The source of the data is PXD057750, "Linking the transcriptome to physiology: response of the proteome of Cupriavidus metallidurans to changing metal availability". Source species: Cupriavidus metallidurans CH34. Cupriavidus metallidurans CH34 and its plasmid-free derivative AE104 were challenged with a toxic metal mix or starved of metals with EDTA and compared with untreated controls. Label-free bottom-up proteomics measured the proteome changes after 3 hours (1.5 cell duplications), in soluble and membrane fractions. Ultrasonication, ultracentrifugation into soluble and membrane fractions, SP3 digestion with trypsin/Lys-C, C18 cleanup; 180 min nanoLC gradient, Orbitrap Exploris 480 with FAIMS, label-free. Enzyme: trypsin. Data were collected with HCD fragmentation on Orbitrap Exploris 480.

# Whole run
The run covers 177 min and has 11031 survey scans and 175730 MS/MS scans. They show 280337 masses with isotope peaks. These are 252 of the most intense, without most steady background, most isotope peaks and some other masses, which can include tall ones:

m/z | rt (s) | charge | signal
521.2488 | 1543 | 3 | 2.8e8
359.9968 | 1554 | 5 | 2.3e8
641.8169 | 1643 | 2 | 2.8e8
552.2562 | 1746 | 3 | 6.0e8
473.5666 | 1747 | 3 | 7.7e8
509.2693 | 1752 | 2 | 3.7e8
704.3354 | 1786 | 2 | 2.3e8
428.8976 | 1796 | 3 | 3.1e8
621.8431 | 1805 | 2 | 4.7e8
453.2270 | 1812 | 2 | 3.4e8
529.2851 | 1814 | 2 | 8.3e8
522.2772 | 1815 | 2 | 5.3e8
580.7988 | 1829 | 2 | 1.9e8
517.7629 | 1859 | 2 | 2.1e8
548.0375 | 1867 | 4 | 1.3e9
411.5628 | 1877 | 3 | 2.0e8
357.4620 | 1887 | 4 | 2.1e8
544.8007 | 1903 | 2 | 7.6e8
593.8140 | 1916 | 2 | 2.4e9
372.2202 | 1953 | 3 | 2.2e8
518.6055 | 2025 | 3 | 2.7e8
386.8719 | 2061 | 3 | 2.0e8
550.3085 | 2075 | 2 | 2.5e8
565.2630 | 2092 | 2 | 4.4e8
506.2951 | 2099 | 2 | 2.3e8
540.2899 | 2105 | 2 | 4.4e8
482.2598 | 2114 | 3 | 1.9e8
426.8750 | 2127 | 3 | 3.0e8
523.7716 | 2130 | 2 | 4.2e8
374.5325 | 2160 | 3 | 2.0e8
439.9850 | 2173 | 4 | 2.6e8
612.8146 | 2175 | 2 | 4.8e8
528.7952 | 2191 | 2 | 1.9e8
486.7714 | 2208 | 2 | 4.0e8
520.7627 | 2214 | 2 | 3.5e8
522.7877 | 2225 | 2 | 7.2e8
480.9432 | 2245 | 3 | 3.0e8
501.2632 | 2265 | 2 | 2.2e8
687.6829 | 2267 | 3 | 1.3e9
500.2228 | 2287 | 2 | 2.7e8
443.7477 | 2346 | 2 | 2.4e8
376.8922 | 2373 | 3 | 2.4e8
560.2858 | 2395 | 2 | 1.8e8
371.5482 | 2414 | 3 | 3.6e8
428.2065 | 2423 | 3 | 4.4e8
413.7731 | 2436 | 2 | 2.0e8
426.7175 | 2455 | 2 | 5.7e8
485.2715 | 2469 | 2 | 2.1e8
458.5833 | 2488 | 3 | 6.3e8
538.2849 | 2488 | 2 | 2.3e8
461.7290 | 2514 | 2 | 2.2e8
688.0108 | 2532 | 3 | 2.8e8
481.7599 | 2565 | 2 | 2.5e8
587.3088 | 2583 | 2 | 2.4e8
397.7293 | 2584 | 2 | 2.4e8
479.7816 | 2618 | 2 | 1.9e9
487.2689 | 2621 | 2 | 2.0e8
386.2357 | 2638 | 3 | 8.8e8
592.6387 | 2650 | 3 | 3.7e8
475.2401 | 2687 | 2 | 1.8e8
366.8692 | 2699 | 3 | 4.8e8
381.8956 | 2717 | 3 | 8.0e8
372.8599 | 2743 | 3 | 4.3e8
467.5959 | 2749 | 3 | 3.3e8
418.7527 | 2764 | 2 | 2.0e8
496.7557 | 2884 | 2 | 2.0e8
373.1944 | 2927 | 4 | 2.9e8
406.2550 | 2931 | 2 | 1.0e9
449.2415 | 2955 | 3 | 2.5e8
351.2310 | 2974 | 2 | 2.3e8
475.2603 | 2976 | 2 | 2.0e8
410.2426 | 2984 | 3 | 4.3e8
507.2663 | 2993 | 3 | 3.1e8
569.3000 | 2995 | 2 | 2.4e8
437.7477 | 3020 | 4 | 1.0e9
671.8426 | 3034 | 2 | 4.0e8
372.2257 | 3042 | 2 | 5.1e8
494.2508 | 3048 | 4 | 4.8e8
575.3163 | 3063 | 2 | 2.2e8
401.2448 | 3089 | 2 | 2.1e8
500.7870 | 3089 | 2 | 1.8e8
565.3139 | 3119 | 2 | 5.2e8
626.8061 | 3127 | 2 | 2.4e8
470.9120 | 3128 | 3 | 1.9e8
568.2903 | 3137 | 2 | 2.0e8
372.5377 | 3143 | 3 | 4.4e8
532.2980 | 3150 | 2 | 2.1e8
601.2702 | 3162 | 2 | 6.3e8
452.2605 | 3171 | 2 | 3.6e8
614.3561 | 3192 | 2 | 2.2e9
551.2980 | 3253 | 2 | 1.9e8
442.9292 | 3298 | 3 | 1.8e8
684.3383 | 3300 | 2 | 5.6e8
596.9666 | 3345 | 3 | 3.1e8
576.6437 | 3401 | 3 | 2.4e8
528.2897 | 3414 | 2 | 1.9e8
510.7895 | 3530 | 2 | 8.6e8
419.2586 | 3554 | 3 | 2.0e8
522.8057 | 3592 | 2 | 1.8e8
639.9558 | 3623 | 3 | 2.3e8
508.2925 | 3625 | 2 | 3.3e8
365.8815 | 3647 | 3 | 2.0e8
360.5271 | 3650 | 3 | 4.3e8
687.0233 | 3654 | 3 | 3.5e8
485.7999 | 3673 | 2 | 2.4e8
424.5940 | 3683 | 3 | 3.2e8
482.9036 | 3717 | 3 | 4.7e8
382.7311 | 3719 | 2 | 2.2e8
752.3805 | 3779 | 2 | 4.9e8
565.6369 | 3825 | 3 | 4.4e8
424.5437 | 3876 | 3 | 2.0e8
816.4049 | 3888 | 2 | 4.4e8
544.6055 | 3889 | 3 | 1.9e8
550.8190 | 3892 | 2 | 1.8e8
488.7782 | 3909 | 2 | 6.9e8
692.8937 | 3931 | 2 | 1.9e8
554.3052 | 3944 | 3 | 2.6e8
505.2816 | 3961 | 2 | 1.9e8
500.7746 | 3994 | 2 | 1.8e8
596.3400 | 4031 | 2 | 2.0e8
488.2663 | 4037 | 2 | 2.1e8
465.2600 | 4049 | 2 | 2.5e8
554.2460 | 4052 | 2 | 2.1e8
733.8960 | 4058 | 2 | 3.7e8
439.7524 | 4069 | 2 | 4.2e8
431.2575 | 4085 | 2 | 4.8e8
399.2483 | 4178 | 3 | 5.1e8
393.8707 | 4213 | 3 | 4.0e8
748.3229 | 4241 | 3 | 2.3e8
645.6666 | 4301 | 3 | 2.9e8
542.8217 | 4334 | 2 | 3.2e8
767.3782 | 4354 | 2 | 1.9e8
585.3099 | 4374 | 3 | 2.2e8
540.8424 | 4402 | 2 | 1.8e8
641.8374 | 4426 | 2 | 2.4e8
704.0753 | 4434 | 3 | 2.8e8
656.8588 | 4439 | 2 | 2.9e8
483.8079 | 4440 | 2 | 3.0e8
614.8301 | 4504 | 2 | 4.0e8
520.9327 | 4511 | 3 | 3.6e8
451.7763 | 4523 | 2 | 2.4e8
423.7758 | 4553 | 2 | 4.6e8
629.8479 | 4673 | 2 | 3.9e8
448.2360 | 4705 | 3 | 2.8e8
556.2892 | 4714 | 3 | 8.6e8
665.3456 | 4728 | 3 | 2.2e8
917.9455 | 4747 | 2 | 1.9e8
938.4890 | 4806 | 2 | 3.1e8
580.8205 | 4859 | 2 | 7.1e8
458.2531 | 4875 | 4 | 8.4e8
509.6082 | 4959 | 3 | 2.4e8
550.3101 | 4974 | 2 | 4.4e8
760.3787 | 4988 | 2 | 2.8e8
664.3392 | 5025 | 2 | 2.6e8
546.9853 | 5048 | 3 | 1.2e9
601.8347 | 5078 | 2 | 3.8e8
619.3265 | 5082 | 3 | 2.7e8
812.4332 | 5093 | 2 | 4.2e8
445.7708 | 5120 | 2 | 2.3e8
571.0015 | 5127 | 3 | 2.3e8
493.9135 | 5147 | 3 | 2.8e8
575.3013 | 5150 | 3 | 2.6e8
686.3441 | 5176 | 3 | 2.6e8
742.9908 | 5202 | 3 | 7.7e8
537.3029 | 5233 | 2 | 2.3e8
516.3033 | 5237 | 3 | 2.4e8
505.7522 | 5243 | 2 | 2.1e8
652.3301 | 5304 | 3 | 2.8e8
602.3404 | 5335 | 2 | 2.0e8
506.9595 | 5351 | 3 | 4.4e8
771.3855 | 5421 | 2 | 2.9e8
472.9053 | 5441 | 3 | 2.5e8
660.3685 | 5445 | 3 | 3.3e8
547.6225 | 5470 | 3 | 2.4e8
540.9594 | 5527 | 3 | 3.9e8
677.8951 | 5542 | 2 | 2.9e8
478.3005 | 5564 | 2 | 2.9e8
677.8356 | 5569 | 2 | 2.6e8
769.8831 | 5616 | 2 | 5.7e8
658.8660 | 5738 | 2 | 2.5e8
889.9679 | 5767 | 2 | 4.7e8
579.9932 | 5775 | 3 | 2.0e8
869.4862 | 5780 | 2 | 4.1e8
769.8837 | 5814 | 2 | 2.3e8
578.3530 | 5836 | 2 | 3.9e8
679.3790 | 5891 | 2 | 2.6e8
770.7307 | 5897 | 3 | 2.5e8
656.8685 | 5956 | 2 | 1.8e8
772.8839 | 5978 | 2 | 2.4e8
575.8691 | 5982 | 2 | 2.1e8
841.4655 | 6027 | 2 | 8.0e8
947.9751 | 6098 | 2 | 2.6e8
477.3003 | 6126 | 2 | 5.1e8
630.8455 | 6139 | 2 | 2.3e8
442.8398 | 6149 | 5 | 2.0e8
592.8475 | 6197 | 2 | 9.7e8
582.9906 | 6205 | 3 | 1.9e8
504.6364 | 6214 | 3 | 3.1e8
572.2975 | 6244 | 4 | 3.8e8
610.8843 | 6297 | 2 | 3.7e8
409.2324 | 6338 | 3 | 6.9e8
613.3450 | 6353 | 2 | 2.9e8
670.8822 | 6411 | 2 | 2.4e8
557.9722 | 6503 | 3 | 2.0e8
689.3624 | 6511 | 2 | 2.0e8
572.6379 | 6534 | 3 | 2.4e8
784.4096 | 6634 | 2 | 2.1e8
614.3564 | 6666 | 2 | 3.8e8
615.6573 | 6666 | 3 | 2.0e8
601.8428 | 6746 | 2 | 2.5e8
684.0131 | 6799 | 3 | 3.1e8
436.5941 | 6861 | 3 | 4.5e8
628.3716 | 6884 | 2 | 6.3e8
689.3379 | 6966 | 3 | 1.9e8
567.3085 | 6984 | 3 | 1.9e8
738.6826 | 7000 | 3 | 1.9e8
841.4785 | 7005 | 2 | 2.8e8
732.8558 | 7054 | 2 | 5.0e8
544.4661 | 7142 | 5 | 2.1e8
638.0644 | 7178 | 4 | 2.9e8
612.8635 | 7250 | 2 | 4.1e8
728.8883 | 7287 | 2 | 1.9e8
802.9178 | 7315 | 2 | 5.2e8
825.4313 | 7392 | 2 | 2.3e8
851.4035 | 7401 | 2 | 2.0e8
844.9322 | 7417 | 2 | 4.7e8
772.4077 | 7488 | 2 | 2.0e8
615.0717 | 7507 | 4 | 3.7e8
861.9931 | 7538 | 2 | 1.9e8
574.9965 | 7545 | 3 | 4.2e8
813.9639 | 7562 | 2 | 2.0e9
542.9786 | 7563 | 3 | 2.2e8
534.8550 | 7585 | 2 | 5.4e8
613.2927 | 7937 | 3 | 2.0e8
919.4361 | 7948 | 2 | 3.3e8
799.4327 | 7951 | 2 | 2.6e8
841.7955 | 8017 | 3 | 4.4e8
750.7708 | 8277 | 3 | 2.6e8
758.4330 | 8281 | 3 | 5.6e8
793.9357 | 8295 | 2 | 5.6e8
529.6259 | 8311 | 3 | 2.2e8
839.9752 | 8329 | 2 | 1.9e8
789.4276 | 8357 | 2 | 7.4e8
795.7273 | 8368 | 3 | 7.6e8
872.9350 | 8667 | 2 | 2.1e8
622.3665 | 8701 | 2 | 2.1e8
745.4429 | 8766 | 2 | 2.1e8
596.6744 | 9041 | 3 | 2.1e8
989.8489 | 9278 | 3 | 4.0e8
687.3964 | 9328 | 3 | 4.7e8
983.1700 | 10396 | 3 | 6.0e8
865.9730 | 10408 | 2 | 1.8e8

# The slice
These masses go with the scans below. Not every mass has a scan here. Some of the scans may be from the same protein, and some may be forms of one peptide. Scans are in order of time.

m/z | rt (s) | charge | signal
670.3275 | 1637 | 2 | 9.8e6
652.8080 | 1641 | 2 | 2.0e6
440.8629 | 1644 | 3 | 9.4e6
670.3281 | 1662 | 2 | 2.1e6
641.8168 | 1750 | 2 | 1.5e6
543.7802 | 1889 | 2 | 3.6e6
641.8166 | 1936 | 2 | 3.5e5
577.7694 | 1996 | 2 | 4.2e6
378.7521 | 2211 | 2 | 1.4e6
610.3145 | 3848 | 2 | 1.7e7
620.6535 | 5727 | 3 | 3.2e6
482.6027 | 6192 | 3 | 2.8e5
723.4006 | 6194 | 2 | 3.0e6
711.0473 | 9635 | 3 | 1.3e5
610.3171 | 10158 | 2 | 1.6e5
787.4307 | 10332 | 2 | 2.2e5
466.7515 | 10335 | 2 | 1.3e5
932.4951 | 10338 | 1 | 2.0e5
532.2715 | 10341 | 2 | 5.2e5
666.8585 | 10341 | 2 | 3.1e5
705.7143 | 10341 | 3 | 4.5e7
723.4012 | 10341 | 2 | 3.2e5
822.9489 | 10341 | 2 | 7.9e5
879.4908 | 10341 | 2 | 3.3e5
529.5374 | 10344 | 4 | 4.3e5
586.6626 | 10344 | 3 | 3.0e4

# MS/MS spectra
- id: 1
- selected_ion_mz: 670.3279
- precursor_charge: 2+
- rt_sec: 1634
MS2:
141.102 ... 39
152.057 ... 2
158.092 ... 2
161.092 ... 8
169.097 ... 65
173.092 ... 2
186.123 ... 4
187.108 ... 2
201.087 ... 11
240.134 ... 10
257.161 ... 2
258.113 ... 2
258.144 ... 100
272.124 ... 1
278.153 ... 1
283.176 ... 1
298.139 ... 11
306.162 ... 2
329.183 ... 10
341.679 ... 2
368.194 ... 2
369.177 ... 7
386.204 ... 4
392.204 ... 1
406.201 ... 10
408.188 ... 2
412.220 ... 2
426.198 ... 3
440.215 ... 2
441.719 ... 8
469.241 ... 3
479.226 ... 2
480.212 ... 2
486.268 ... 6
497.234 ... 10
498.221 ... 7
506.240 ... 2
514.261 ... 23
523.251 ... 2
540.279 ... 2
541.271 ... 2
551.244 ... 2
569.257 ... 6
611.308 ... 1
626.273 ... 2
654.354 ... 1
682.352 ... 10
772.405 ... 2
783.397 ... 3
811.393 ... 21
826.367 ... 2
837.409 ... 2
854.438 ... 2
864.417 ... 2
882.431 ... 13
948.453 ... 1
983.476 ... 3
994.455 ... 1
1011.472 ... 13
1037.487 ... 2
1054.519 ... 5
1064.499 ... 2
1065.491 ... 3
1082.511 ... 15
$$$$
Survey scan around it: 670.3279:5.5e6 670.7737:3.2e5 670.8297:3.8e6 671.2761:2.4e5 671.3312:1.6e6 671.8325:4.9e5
Identified fragments: 161.09: y2, 258.14: y3, 329.18: y4, 257.16: b2, 386.20: b3, 514.26: b5, 611.31: b6, 682.35: b7, 341.68: b7²⁺, 811.39: b8, 406.20: b8²⁺, 882.43: b9, 441.72: b9²⁺, 1011.47: b10, 506.24: b10²⁺, 1082.51: b11, 440.22: y5-H2O, 240.13: b2-NH3, 368.19: b3-H2O, 369.18: b3-NH3, 426.20: b4-NH3, 497.23: b5-NH3, 864.42: b9-H2O, 994.46: b10-NH3, 1064.50: b11-H2O, 1065.49: b11-NH3, 486.27: a5, 654.35: a7, 783.40: a8, 854.44: a9, 983.48: a10, 1054.52: a11, 141.10: AP-CO internal, 169.10: AP internal, 173.09: AE-CO internal, 201.09: AE internal, 272.12: AEA internal, 298.14: PAE internal, 498.22: PAEAE internal, 569.26: PAEAEA internal
Peptide: K(cam)AEGAPAEAEAPAA
Match confidence: more likely than not
Other contenders: (cam)-KAEGAPAEAEAPAA (less likely)
Protein: Large ribosomal subunit protein uL10 (rplJ, Q1LI18)

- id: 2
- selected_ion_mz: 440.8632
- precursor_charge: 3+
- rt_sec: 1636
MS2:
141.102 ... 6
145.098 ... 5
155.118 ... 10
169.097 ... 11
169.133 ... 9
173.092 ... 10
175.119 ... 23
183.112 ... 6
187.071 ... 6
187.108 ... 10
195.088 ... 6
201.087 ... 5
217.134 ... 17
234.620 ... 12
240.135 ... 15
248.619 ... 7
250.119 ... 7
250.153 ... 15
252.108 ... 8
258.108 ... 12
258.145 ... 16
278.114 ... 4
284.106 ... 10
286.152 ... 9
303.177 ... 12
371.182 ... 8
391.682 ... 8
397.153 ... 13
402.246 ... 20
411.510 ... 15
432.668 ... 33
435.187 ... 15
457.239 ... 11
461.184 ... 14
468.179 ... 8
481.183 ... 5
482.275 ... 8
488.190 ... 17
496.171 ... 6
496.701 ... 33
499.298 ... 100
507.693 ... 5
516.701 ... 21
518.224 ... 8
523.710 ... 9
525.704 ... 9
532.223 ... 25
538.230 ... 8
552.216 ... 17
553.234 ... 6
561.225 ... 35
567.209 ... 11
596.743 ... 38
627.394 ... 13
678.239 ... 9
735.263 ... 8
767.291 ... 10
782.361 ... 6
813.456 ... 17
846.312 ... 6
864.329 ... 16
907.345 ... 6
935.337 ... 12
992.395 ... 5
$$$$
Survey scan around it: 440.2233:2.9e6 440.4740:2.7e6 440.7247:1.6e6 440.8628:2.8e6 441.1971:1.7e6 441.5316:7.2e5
Identified fragments: 258.15: y3, 496.17: y5, 567.21: y6, 767.29: y8, 864.33: y9, 457.24: b5, 992.40: b10, 496.70: b10²⁺, 532.22: b11²⁺, 240.14: y3-H2O, 678.24: y7-H2O, 183.11: b2-NH3, 488.19: b10-NH3²⁺, 523.71: b11-NH3²⁺, 435.19: precursor-NH3³⁺, 258.11: AEG internal
Peptide: KAEGAPAEAEAPAA and a calcium ion in place of two protons (+37.947 Da), position not fixed by the fragments
Match confidence: about even
Protein: Large ribosomal subunit protein uL10 (rplJ, Q1LI18), if the peptide is right

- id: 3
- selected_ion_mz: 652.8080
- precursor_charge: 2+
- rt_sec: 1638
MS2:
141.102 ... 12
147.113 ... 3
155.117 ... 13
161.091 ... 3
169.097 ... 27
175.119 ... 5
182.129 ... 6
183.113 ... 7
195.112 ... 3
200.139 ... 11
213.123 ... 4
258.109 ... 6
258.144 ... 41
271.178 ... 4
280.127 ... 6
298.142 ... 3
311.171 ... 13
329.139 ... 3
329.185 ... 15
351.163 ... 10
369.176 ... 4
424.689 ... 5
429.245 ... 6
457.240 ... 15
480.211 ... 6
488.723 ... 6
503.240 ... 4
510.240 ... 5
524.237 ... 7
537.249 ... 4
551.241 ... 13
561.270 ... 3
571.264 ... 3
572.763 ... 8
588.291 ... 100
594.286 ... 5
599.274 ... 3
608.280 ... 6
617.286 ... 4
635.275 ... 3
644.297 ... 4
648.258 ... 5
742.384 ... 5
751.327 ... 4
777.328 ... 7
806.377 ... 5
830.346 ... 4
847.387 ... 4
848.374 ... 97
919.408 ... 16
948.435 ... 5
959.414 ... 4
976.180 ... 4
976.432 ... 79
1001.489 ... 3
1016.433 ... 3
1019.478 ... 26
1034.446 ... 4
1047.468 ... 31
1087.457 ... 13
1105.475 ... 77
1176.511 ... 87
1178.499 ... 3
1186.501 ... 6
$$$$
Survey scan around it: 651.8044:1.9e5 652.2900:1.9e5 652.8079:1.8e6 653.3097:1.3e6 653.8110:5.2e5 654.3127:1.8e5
Identified fragments: 161.09: y2, 258.14: y3, 480.21: y5, 551.24: y6, 751.33: y8, 848.37: y9, 919.41: y10, 1105.48: y12, 1176.51: y13, 200.14: b2, 329.19: b3, 457.24: b5, 976.43: b10, 488.72: b10²⁺, 1047.47: b11, 524.24: b11²⁺, 572.76: b12²⁺, 608.28: b13²⁺, 1087.46: y12-H2O, 182.13: b2-H2O, 183.11: b2-NH3, 311.17: b3-H2O, 369.18: b4-NH3, 959.41: b10-NH3, 599.27: b13-H2O²⁺, 429.25: a5, 948.44: a10, 1019.48: a11, 644.30: precursor-NH3²⁺, 141.10: AP-CO internal, 169.10: AP internal, 258.11: AEG internal, 280.13: PAE-H2O internal, 298.14: PAE internal
Peptide: KAEGAPAEAEAPAA with a sodium ion in place of a proton (+21.982 Da) (unlocalised)
Match confidence: highly likely
Protein: Large ribosomal subunit protein uL10 (rplJ, Q1LI18)

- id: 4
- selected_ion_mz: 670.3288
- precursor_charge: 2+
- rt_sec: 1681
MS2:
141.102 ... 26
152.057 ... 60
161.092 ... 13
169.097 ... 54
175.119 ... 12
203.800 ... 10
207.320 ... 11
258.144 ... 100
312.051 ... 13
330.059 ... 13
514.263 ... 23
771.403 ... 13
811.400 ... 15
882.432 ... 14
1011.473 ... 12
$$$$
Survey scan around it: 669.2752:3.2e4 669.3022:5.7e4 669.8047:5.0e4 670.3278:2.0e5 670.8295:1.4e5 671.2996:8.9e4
Identified fragments: 161.09: y2, 258.14: y3, 514.26: b5, 811.40: b8, 882.43: b9, 1011.47: b10, 141.10: AP-CO internal, 169.10: AP internal
Peptide: (cam)-KAEGAPAEAEAPAA
Match confidence: less likely
Other contenders: K(cam)AEGAPAEAEAPAA (less likely)
Protein: Large ribosomal subunit protein uL10 (rplJ, Q1LI18), if the peptide is right

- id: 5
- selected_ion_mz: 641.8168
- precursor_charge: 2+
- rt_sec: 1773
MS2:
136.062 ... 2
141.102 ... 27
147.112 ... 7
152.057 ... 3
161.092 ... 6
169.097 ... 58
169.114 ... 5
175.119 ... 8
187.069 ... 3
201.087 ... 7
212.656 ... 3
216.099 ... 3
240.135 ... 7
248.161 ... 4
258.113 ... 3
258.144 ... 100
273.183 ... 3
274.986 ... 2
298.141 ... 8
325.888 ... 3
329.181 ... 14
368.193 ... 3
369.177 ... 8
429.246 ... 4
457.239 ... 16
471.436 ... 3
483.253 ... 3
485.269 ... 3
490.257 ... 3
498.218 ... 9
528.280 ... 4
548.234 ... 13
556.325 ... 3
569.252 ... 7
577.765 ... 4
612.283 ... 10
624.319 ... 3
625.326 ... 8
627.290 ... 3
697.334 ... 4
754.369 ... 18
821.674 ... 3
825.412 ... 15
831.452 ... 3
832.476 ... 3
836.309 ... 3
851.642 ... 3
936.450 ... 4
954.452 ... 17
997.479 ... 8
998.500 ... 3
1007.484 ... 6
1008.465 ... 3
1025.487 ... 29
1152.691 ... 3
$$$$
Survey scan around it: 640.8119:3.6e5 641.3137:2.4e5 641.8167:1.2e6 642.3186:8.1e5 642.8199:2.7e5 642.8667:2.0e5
Compared with scan 3, the neutral mass is about 21.98 Da lighter. Shared peaks include scan 3's b3, b5, y2 and y3. Shifted by that mass: that scan's b10 to 954.45, b11 to 1025.49.
Identified fragments: 161.09: y2, 258.14: y3, 329.18: b3, 457.24: b5, 625.33: b7, 754.37: b8, 825.41: b9, 954.45: b10, 1025.49: b11, 240.14: y3-H2O, 368.19: b4-H2O, 369.18: b4-NH3, 936.45: b10-H2O, 1007.48: b11-H2O, 1008.47: b11-NH3, 429.25: a5, 141.10: AP-CO internal, 169.10: AP internal, 187.07: EG internal, 201.09: AE internal, 298.14: PAE internal, 498.22: PAEAE internal, 569.25: PAEAEA internal
Peptide: KAEGAPAEAEAPAA
Match confidence: almost certain
Protein: Large ribosomal subunit protein uL10 (rplJ, Q1LI18)

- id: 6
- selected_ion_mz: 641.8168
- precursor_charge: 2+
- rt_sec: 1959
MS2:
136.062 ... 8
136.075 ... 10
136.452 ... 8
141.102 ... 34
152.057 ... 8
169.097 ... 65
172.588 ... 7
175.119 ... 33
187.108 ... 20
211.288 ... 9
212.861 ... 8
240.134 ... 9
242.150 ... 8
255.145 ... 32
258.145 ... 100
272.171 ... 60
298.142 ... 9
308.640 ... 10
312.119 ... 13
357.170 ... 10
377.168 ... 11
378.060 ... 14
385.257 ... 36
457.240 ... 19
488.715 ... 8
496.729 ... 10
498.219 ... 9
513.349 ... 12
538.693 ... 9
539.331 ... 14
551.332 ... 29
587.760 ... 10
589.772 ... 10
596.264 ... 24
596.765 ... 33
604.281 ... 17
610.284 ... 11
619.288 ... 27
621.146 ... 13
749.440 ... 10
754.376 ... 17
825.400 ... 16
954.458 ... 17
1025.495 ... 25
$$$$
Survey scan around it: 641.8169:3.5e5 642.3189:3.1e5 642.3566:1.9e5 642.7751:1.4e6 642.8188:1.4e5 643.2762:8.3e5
The same precursor as scan 5, but 3 min later. The peaks in common include scan 5's b5, b8, b9, b10, b11 and y3.
Identified fragments: 258.15: y3, 457.24: b5, 754.38: b8, 825.40: b9, 954.46: b10, 1025.50: b11, 240.13: y3-H2O, 298.14: PAE internal, 498.22: PAEAE internal
Peptide: KAEGAPAEAEAPAA
Match confidence: highly likely
Protein: Large ribosomal subunit protein uL10 (rplJ, Q1LI18)

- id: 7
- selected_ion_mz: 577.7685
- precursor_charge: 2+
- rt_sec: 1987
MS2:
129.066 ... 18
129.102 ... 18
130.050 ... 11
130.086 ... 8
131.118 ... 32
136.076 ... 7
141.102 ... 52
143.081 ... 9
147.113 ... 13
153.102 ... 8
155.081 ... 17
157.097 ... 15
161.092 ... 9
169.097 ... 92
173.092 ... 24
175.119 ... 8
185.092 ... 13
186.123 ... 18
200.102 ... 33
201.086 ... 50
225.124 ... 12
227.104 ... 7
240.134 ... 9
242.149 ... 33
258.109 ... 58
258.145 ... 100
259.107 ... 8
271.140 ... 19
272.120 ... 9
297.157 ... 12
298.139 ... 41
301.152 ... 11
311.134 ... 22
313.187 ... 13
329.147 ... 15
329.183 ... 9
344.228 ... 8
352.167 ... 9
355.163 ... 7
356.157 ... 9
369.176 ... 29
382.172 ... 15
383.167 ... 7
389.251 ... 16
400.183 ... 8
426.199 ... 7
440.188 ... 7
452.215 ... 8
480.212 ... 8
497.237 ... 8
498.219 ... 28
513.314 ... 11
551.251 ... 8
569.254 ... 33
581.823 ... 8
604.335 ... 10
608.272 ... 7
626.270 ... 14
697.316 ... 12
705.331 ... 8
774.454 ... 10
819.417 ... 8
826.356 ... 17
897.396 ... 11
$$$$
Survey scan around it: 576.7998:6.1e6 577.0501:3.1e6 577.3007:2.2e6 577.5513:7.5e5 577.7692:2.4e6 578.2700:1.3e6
Relative to scan 5, this peptide measures about 128.10 Da lighter. Recurring here: that scan's y2 and y3. Moved by the same mass: that scan's b3 to 201.09 (b2 here), b5 to 329.15 (b4 here), b7 to 497.24 (b6 here), b8 to 626.27 (b7 here), b9 to 697.32 (b8 here).
Identified fragments: 161.09: y2, 258.15: y3, 329.18: y4, 201.09: b2, 258.11: b3, 329.15: b4, 426.20: b5, 497.24: b6, 626.27: b7, 697.32: b8, 826.36: b9, 897.40: b10, 143.08: y2-H2O, 240.13: y3-H2O, 311.13: b4-H2O, 608.27: b7-H2O, 173.09: a2, 301.15: a4, 569.25: precursor-NH3²⁺, 297.16: GAPA internal, 298.14: PAE internal, 355.16: EGAP internal, 369.18: APAE internal, 498.22: PAEAE internal
Peptide: AEGAPAEAEAPAA
Match confidence: almost certain
Protein: Large ribosomal subunit protein uL10 (rplJ, Q1LI18)

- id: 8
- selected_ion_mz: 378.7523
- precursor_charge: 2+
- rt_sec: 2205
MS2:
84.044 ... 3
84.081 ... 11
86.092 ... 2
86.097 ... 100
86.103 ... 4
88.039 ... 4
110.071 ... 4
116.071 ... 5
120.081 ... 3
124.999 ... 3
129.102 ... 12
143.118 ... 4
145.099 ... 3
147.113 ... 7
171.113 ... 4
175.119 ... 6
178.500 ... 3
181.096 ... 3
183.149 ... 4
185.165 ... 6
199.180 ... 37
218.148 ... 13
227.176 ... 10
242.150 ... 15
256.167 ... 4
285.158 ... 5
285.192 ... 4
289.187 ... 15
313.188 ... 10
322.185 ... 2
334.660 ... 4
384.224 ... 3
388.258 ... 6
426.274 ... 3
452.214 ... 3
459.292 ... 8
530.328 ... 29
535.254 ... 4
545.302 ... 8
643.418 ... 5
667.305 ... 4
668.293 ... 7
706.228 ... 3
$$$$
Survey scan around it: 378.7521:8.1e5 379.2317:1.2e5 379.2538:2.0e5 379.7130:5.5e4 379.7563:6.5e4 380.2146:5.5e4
Identified fragments: 147.11: y1, 218.15: y2, 289.19: y3, 388.26: y4, 459.29: y5, 530.33: y6, 643.42: y7, 227.18: b2, 129.10: y1-H2O, 199.18: a2, 143.12: AV-CO internal, 171.11: AV internal, 242.15: AAV internal, 256.17: LAA internal, 313.19: AAVA internal, 84.08: immonium K-NH3, 86.10: immonium L/I
Peptide: LLAAVAAK
Match confidence: almost certain
Protein: Large ribosomal subunit protein uL10 (rplJ, Q1LI18)

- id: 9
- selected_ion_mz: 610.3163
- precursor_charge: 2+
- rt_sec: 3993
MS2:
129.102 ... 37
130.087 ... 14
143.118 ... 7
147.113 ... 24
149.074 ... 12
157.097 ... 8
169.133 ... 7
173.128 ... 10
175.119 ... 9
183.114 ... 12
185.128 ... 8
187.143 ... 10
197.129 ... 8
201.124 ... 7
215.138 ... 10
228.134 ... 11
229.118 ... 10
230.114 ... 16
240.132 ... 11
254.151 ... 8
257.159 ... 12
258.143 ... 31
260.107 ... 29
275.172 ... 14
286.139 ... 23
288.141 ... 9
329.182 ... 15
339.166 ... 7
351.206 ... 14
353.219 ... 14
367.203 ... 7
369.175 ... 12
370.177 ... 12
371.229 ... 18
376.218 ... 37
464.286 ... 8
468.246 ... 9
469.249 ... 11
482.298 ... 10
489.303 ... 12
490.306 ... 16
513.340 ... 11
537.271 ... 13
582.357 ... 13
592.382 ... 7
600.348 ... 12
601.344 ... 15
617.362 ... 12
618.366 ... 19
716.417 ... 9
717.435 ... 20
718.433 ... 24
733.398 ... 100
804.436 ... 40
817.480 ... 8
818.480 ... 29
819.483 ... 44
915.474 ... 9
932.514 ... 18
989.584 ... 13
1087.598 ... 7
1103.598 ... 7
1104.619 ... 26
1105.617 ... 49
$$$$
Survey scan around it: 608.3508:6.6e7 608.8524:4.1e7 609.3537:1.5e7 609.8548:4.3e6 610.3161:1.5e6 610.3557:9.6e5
Identified fragments: 175.12: y1, 733.40: y7, 367.20: y7²⁺, 804.44: y8, 157.10: b2, 288.14: b3, 915.47: y9-NH3, 129.10: a2
Peptide: GVMQAPVSGFAR
Match confidence: almost certain
Protein: Large ribosomal subunit protein uL10 (rplJ, Q1LI18)

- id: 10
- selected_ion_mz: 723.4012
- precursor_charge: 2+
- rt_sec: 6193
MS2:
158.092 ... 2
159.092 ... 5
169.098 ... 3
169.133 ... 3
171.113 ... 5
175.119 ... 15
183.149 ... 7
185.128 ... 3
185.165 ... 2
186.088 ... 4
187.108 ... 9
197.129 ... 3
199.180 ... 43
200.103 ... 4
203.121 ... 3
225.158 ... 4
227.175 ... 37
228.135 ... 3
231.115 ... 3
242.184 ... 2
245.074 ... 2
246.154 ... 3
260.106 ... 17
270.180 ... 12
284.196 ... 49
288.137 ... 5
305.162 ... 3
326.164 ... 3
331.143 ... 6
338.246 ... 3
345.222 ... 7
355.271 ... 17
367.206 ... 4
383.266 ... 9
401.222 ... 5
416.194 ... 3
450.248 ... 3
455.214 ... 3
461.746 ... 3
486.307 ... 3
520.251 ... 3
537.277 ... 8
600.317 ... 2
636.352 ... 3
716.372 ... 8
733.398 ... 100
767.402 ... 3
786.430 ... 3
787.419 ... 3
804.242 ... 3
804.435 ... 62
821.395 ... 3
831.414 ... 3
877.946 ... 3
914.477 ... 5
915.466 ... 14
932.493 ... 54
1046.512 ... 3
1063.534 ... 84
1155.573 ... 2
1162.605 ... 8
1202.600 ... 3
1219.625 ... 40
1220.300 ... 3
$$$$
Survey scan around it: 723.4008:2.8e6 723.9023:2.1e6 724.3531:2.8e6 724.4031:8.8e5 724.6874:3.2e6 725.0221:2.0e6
Relative to scan 9, this peptide measures about 226.17 Da heavier. Recurring here: scan 9's y1, y7, y7²⁺ and y8. Moved by the same mass: that scan's b2 to 383.27 (b4 here).
Identified fragments: 175.12: y1, 246.15: y2, 450.25: y4, 537.28: y5, 636.35: y6, 733.40: y7, 367.21: y7²⁺, 804.44: y8, 932.49: y9, 1063.53: y10, 1162.61: y11, 1219.63: y12, 227.18: b2, 284.20: b3, 383.27: b4, 158.09: y1-NH3, 520.25: y5-NH3, 716.37: y7-NH3, 786.43: y8-H2O, 914.48: y9-H2O, 915.47: y9-NH3, 1046.51: y10-NH3, 1202.60: y12-NH3, 199.18: a2, 355.27: a4, 169.10: AP internal, 169.13: PV-CO internal, 171.11: LG internal, 187.11: VS internal, 197.13: PV internal, 200.10: QA internal, 203.12: VM-CO internal, 231.12: VM internal, 260.11: MQ internal, 270.18: LGV internal, 288.14: GVM internal, 331.14: MQA internal, 401.22: LGVM internal, 416.19: GVMQ internal
Peptide: LLGVMQAPVSGFAR
Match confidence: almost certain
Protein: Large ribosomal subunit protein uL10 (rplJ, Q1LI18)

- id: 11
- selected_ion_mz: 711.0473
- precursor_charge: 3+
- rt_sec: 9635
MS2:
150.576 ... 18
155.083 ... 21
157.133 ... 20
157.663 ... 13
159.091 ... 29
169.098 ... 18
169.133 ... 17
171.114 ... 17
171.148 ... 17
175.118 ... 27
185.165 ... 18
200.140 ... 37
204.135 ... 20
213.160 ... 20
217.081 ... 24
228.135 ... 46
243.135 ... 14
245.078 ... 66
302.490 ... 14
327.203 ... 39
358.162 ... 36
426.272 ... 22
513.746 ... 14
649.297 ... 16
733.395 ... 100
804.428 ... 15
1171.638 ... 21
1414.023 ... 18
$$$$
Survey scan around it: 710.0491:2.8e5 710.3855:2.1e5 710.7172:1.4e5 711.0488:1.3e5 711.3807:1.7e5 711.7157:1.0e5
Against scan 10, the neutral mass is about 685.33 Da heavier. Recurring here: that scan's y1, y7 and y8.
Identified fragments: 175.12: y1, 733.40: y7, 804.43: y8, 245.08: b2, 358.16: b3, 217.08: a2, 426.27: LIAQ internal
Peptide: DELIAQLLGVM(ox)QAPVSGFAR
Match confidence: highly likely
Protein: Large ribosomal subunit protein uL10 (rplJ, Q1LI18)

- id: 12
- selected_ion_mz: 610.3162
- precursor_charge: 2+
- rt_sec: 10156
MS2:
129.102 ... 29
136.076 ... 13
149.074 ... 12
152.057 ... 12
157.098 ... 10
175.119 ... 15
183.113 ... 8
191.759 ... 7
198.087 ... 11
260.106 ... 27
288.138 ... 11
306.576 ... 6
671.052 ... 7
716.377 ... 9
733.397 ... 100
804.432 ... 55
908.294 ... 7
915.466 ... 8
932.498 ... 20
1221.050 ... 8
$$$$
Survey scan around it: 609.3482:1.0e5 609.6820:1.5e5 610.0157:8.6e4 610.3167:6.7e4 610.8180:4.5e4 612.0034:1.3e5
The same precursor as scan 9, but 103 min later. The peaks in common include that scan's b2, b3, y1, y7 and y8.
Identified fragments: 175.12: y1, 733.40: y7, 804.43: y8, 932.50: y9, 157.10: b2, 288.14: b3, 716.38: y7-NH3, 915.47: y9-NH3, 129.10: a2, 260.11: MQ internal
Peptide: GVMQAPVSGFAR
Match confidence: highly likely
Protein: Large ribosomal subunit protein uL10 (rplJ, Q1LI18)

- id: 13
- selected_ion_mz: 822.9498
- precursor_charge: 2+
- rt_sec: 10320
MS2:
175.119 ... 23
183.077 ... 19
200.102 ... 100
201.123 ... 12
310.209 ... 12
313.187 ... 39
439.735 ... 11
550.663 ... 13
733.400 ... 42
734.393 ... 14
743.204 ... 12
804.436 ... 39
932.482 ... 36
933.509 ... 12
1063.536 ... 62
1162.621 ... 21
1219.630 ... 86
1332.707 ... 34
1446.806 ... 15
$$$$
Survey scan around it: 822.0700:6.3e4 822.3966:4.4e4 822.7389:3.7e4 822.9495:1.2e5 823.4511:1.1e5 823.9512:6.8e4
Compared with scan 10, the neutral mass is about 199.10 Da heavier. Recurring here: that scan's y1, y7, y8, y9, y10, y11 and y12.
Identified fragments: 175.12: y1, 733.40: y7, 804.44: y8, 932.48: y9, 1063.54: y10, 1162.62: y11, 1219.63: y12, 1332.71: y13, 200.10: b2, 313.19: b3, 183.08: b2-NH3
Peptide: AQLLGVMQAPVSGFAR
Match confidence: almost certain
Protein: Large ribosomal subunit protein uL10 (rplJ, Q1LI18)

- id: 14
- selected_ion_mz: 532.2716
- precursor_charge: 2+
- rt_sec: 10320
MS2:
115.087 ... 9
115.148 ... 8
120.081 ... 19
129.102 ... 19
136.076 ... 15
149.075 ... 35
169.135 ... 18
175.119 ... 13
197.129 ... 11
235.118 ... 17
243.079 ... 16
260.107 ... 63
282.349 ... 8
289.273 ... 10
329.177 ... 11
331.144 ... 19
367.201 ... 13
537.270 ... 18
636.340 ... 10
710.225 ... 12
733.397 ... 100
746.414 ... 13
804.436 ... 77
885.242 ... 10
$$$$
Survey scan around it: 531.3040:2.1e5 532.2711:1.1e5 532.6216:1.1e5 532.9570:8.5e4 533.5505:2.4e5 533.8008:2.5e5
Compared with scan 12, the neutral mass is about 156.09 Da lighter. The peaks in common include scan 12's y1, y7 and y8.
Identified fragments: 175.12: y1, 537.27: y5, 636.34: y6, 733.40: y7, 367.20: y7²⁺, 804.44: y8, 260.11: b2, 331.14: b3, 243.08: b2-NH3, 169.14: PV-CO internal, 197.13: PV internal, 120.08: immonium F
Peptide: MQAPVSGFAR
Match confidence: almost certain
Protein: Large ribosomal subunit protein uL10 (rplJ, Q1LI18)

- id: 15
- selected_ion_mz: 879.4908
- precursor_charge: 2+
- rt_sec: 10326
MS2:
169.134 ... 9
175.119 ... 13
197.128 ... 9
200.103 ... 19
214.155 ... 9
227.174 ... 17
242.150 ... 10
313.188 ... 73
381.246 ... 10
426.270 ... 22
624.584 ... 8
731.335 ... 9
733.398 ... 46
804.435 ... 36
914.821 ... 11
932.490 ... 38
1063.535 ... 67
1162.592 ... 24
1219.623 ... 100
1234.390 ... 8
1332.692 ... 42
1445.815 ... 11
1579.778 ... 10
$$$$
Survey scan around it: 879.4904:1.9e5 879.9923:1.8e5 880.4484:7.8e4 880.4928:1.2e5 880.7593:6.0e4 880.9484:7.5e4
Compared with scan 13, this peptide measures about 113.08 Da heavier. The two peak together, so the shorter may have broken off the longer in the ion source. The peaks in common include that scan's y1, y7, y8, y9, y10, y12 and y13. Shifted by that mass: scan 13's b2 to 313.19 (b3 here), b3 to 426.27 (b4 here).
Identified fragments: 175.12: y1, 733.40: y7, 804.44: y8, 932.49: y9, 1063.54: y10, 1162.59: y11, 1219.62: y12, 1332.69: y13, 1445.82: y14, 313.19: b3, 426.27: b4, 169.13: PV-CO internal, 197.13: PV internal, 200.10: AQ internal, 214.16: QL-CO internal, 227.17: LL internal, 242.15: QL internal
Peptide: IAQLLGVMQAPVSGFAR
Match confidence: almost certain
Protein: Large ribosomal subunit protein uL10 (rplJ, Q1LI18)

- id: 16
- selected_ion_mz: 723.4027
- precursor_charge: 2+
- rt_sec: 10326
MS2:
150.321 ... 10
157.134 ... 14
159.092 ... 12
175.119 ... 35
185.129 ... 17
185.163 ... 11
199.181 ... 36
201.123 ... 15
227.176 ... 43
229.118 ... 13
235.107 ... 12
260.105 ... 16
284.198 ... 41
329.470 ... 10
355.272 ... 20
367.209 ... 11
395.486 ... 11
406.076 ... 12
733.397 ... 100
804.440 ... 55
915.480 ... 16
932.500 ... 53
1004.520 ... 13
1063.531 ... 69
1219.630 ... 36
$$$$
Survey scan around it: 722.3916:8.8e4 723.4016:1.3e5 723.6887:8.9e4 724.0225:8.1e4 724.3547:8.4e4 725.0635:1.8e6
The same precursor as scan 10, but 69 min later. Recurring here: scan 10's b3, y1, y7, y7²⁺, y8, y9, y10 and y12.
Identified fragments: 175.12: y1, 733.40: y7, 367.21: y7²⁺, 804.44: y8, 932.50: y9, 1063.53: y10, 1219.63: y12, 227.18: b2, 284.20: b3, 915.48: y9-NH3, 199.18: a2, 260.11: MQ internal
Peptide: LLGVMQAPVSGFAR
Match confidence: almost certain
Protein: Large ribosomal subunit protein uL10 (rplJ, Q1LI18)

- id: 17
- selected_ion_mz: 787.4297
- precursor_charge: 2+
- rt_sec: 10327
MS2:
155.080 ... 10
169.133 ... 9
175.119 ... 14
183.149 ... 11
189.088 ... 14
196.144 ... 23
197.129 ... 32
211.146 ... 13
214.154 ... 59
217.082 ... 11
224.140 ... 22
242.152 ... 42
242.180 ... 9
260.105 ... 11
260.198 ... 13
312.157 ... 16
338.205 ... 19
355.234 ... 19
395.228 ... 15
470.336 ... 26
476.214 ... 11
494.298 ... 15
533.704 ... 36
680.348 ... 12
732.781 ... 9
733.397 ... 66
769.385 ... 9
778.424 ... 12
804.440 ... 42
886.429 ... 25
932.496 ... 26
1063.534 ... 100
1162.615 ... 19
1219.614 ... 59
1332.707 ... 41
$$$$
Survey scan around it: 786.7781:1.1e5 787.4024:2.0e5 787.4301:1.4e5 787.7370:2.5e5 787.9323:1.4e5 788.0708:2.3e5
Relative to scan 13, this peptide measures about 71.04 Da lighter. Recurring here: that scan's y1, y7, y8, y9, y10, y11, y12 and y13. Shifted by that mass: that scan's b3 to 242.15 (b2 here).
Identified fragments: 175.12: y1, 733.40: y7, 804.44: y8, 932.50: y9, 1063.53: y10, 1162.62: y11, 1219.61: y12, 1332.71: y13, 242.15: b2, 355.23: b3, 224.14: b2-H2O, 338.21: b3-NH3, 395.23: b4-NH3, 494.30: b5-NH3, 214.15: a2, 778.42: precursor-H2O²⁺, 169.13: PV-CO internal, 197.13: PV internal, 260.11: MQ internal
Peptide: QLLGVMQAPVSGFAR
Match confidence: almost certain
Protein: Large ribosomal subunit protein uL10 (rplJ, Q1LI18)

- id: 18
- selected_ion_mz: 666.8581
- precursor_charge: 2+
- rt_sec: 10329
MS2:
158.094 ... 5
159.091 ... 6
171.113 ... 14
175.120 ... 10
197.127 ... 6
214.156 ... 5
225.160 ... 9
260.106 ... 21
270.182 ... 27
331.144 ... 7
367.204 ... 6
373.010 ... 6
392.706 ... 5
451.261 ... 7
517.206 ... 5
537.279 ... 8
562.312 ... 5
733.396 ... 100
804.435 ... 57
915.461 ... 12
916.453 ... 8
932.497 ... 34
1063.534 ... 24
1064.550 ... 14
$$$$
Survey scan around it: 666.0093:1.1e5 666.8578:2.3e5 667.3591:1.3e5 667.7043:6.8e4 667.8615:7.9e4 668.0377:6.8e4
Relative to scan 9, the neutral mass is about 113.08 Da heavier. Recurring here: that scan's y1, y7, y7²⁺ and y8. Moved by the same mass: scan 9's b2 to 270.18 (b3 here).
Identified fragments: 175.12: y1, 537.28: y5, 733.40: y7, 367.20: y7²⁺, 804.44: y8, 932.50: y9, 1063.53: y10, 171.11: b2, 270.18: b3, 158.09: y1-NH3, 915.46: y9-NH3, 197.13: PV internal, 260.11: MQ internal, 331.14: MQA internal
Peptide: LGVMQAPVSGFAR
Match confidence: almost certain
Protein: Large ribosomal subunit protein uL10 (rplJ, Q1LI18)

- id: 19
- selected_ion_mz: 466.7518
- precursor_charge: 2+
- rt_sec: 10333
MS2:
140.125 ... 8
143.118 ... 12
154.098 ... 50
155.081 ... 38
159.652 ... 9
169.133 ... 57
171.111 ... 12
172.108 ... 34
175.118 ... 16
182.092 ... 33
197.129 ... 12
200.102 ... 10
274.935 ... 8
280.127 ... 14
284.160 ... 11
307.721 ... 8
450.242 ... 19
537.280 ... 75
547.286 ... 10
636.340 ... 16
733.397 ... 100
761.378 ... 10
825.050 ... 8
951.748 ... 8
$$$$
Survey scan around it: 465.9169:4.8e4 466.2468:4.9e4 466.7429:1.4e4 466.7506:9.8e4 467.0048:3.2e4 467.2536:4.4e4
Relative to scan 14, the neutral mass is about 131.04 Da lighter. The peaks in common include that scan's y1, y5, y6 and y7. Shifted by that mass: that scan's b3 to 200.10 (b2 here).
Identified fragments: 175.12: y1, 450.24: y4, 537.28: y5, 636.34: y6, 733.40: y7, 200.10: b2, 182.09: b2-H2O, 280.13: b3-NH3, 172.11: a2, 169.13: PV-CO internal, 197.13: PV internal, 284.16: PVS internal
Peptide: QAPVSGFAR
Match confidence: almost certain
Protein: Large ribosomal subunit protein uL10 (rplJ, Q1LI18)

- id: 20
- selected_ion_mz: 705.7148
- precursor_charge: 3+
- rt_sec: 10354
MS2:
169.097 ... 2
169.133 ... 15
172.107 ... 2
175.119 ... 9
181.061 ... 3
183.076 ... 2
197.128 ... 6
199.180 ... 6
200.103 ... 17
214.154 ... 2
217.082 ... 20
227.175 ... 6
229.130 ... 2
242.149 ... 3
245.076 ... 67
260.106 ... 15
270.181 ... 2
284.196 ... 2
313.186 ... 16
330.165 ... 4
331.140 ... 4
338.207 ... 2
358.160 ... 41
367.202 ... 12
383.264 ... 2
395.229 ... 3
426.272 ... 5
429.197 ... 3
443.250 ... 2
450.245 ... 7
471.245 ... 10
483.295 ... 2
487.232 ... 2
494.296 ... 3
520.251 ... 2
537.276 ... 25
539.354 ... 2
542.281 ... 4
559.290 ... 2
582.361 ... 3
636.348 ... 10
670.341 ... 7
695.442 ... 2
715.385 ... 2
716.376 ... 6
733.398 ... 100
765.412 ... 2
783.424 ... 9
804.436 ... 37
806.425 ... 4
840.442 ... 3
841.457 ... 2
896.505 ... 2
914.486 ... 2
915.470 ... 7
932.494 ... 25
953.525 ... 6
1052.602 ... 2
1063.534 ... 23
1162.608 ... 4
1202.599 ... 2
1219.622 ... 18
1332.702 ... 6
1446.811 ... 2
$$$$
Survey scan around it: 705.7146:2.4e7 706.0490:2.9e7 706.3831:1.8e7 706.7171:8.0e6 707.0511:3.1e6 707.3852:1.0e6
Against scan 11, this peptide measures about 16.00 Da lighter. Shared peaks include that scan's b2, b3, y1, y7 and y8.
Identified fragments: 175.12: y1, 450.25: y4, 537.28: y5, 636.35: y6, 733.40: y7, 367.20: y7²⁺, 804.44: y8, 932.49: y9, 1063.53: y10, 1162.61: y11, 1219.62: y12, 1332.70: y13, 245.08: b2, 358.16: b3, 471.25: b4, 542.28: b5, 670.34: b6, 783.42: b7, 896.51: b8, 953.53: b9, 1052.60: b10, 229.13: y2-NH3, 520.25: y5-NH3, 715.39: y7-H2O, 716.38: y7-NH3, 914.49: y9-H2O, 915.47: y9-NH3, 1202.60: y12-NH3, 765.41: b7-H2O, 217.08: a2, 330.17: a3, 443.25: a4, 169.10: AP internal, 169.13: PV-CO internal, 172.11: AQ-CO internal, 197.13: PV internal, 199.18: LI-CO internal, 200.10: AQ internal, 214.15: QL-CO internal, 227.18: LI internal, 242.15: QL internal, 260.11: MQ internal, 270.18: LGV internal, 284.20: LLG internal, 313.19: IAQ internal, 331.14: MQA internal, 383.26: LLGV internal, 426.27: LIAQ internal, 559.29: PVSGFA internal
Peptide: DELIAQLLGVMQAPVSGFAR
Match confidence: almost certain
Protein: Large ribosomal subunit protein uL10 (rplJ, Q1LI18)

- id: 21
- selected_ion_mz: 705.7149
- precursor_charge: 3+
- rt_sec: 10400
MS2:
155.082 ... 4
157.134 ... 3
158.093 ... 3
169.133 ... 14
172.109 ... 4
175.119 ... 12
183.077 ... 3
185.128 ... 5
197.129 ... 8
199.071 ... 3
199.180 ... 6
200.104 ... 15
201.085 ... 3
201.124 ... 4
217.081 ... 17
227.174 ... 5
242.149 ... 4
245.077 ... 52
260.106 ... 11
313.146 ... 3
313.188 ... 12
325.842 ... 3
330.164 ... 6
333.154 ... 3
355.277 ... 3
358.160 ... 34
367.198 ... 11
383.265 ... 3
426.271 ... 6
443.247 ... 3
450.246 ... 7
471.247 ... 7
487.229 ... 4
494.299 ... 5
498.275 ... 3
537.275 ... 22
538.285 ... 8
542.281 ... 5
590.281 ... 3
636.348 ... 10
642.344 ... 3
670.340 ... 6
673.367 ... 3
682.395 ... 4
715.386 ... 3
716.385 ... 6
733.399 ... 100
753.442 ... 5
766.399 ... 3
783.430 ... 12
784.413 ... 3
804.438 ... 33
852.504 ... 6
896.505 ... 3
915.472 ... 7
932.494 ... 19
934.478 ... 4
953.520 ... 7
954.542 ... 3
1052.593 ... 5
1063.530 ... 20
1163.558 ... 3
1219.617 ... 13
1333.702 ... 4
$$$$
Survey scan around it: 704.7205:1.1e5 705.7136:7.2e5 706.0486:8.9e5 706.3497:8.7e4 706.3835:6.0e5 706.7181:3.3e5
The same precursor as scan 20. The peaks in common include that scan's y5, y6, y7, y7²⁺, y8, y9, y10 and y12.
Identified fragments: 175.12: y1, 450.25: y4, 537.28: y5, 636.35: y6, 733.40: y7, 367.20: y7²⁺, 804.44: y8, 932.49: y9, 1063.53: y10, 1219.62: y12, 245.08: b2, 358.16: b3, 471.25: b4, 542.28: b5, 670.34: b6, 783.43: b7, 896.51: b8, 953.52: b9, 1052.59: b10, 158.09: y1-NH3, 715.39: y7-H2O, 716.39: y7-NH3, 915.47: y9-NH3, 766.40: b7-NH3, 217.08: a2, 330.16: a3, 443.25: a4, 642.34: a6, 157.13: IA-CO internal, 169.13: PV-CO internal, 172.11: AQ-CO internal, 185.13: IA internal, 197.13: PV internal, 199.18: LI-CO internal, 200.10: AQ internal, 227.17: LI internal, 242.15: QL internal, 260.11: MQ internal, 313.19: IAQ internal, 383.27: LLGV internal, 426.27: LIAQ internal
Peptide: DELIAQLLGVMQAPVSGFAR
Match confidence: almost certain
Protein: Large ribosomal subunit protein uL10 (rplJ, Q1LI18)

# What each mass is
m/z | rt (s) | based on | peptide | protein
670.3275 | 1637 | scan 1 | K(cam)AEGAPAEAEAPAA (site uncertain) | rplJ
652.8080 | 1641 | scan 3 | KAEGAPAEAEAPAA + a sodium ion in place of a proton (+21.982 Da) (site open) | rplJ
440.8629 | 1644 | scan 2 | KAEGAPAEAEAPAA, carrying a calcium ion in place of two protons (+37.947 Da) at an undetermined site (only a guess) | rplJ, if the peptide is right
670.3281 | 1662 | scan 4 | (cam)-KAEGAPAEAEAPAA (only a guess) | rplJ, if the peptide is right
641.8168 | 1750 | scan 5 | KAEGAPAEAEAPAA | rplJ
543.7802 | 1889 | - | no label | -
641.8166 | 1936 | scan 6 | KAEGAPAEAEAPAA | rplJ
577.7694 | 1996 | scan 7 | AEGAPAEAEAPAA | rplJ
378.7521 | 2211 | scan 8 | LLAAVAAK | rplJ
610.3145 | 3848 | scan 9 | GVMQAPVSGFAR | rplJ
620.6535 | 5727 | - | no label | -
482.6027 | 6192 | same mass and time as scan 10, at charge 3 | LLGVMQAPVSGFAR | rplJ
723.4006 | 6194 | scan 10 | LLGVMQAPVSGFAR | rplJ
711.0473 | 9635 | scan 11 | DELIAQLLGVM(ox)QAPVSGFAR | rplJ
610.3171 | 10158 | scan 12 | GVMQAPVSGFAR | rplJ
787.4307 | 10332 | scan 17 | QLLGVMQAPVSGFAR | rplJ
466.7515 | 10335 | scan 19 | QAPVSGFAR | rplJ
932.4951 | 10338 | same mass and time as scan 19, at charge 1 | QAPVSGFAR | rplJ
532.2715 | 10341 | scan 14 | MQAPVSGFAR | rplJ
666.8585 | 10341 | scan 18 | LGVMQAPVSGFAR | rplJ
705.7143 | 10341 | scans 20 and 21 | DELIAQLLGVMQAPVSGFAR | rplJ
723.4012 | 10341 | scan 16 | LLGVMQAPVSGFAR | rplJ
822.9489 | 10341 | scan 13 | AQLLGVMQAPVSGFAR | rplJ
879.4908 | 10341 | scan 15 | IAQLLGVMQAPVSGFAR | rplJ
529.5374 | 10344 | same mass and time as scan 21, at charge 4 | DELIAQLLGVMQAPVSGFAR | rplJ
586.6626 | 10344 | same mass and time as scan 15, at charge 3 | IAQLLGVMQAPVSGFAR | rplJ

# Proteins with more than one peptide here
- Scans 1, 3, 5, 6, 7, 8, 9, 10, 11, 12, 13, 14, 15, 16, 17, 18, 19, 20 and 21: 12 peptides of Large ribosomal subunit protein uL10 (rplJ, Q1LI18). These scans cover residues 132-173 of its 173 residues. Scans 2 and 4 may belong here too.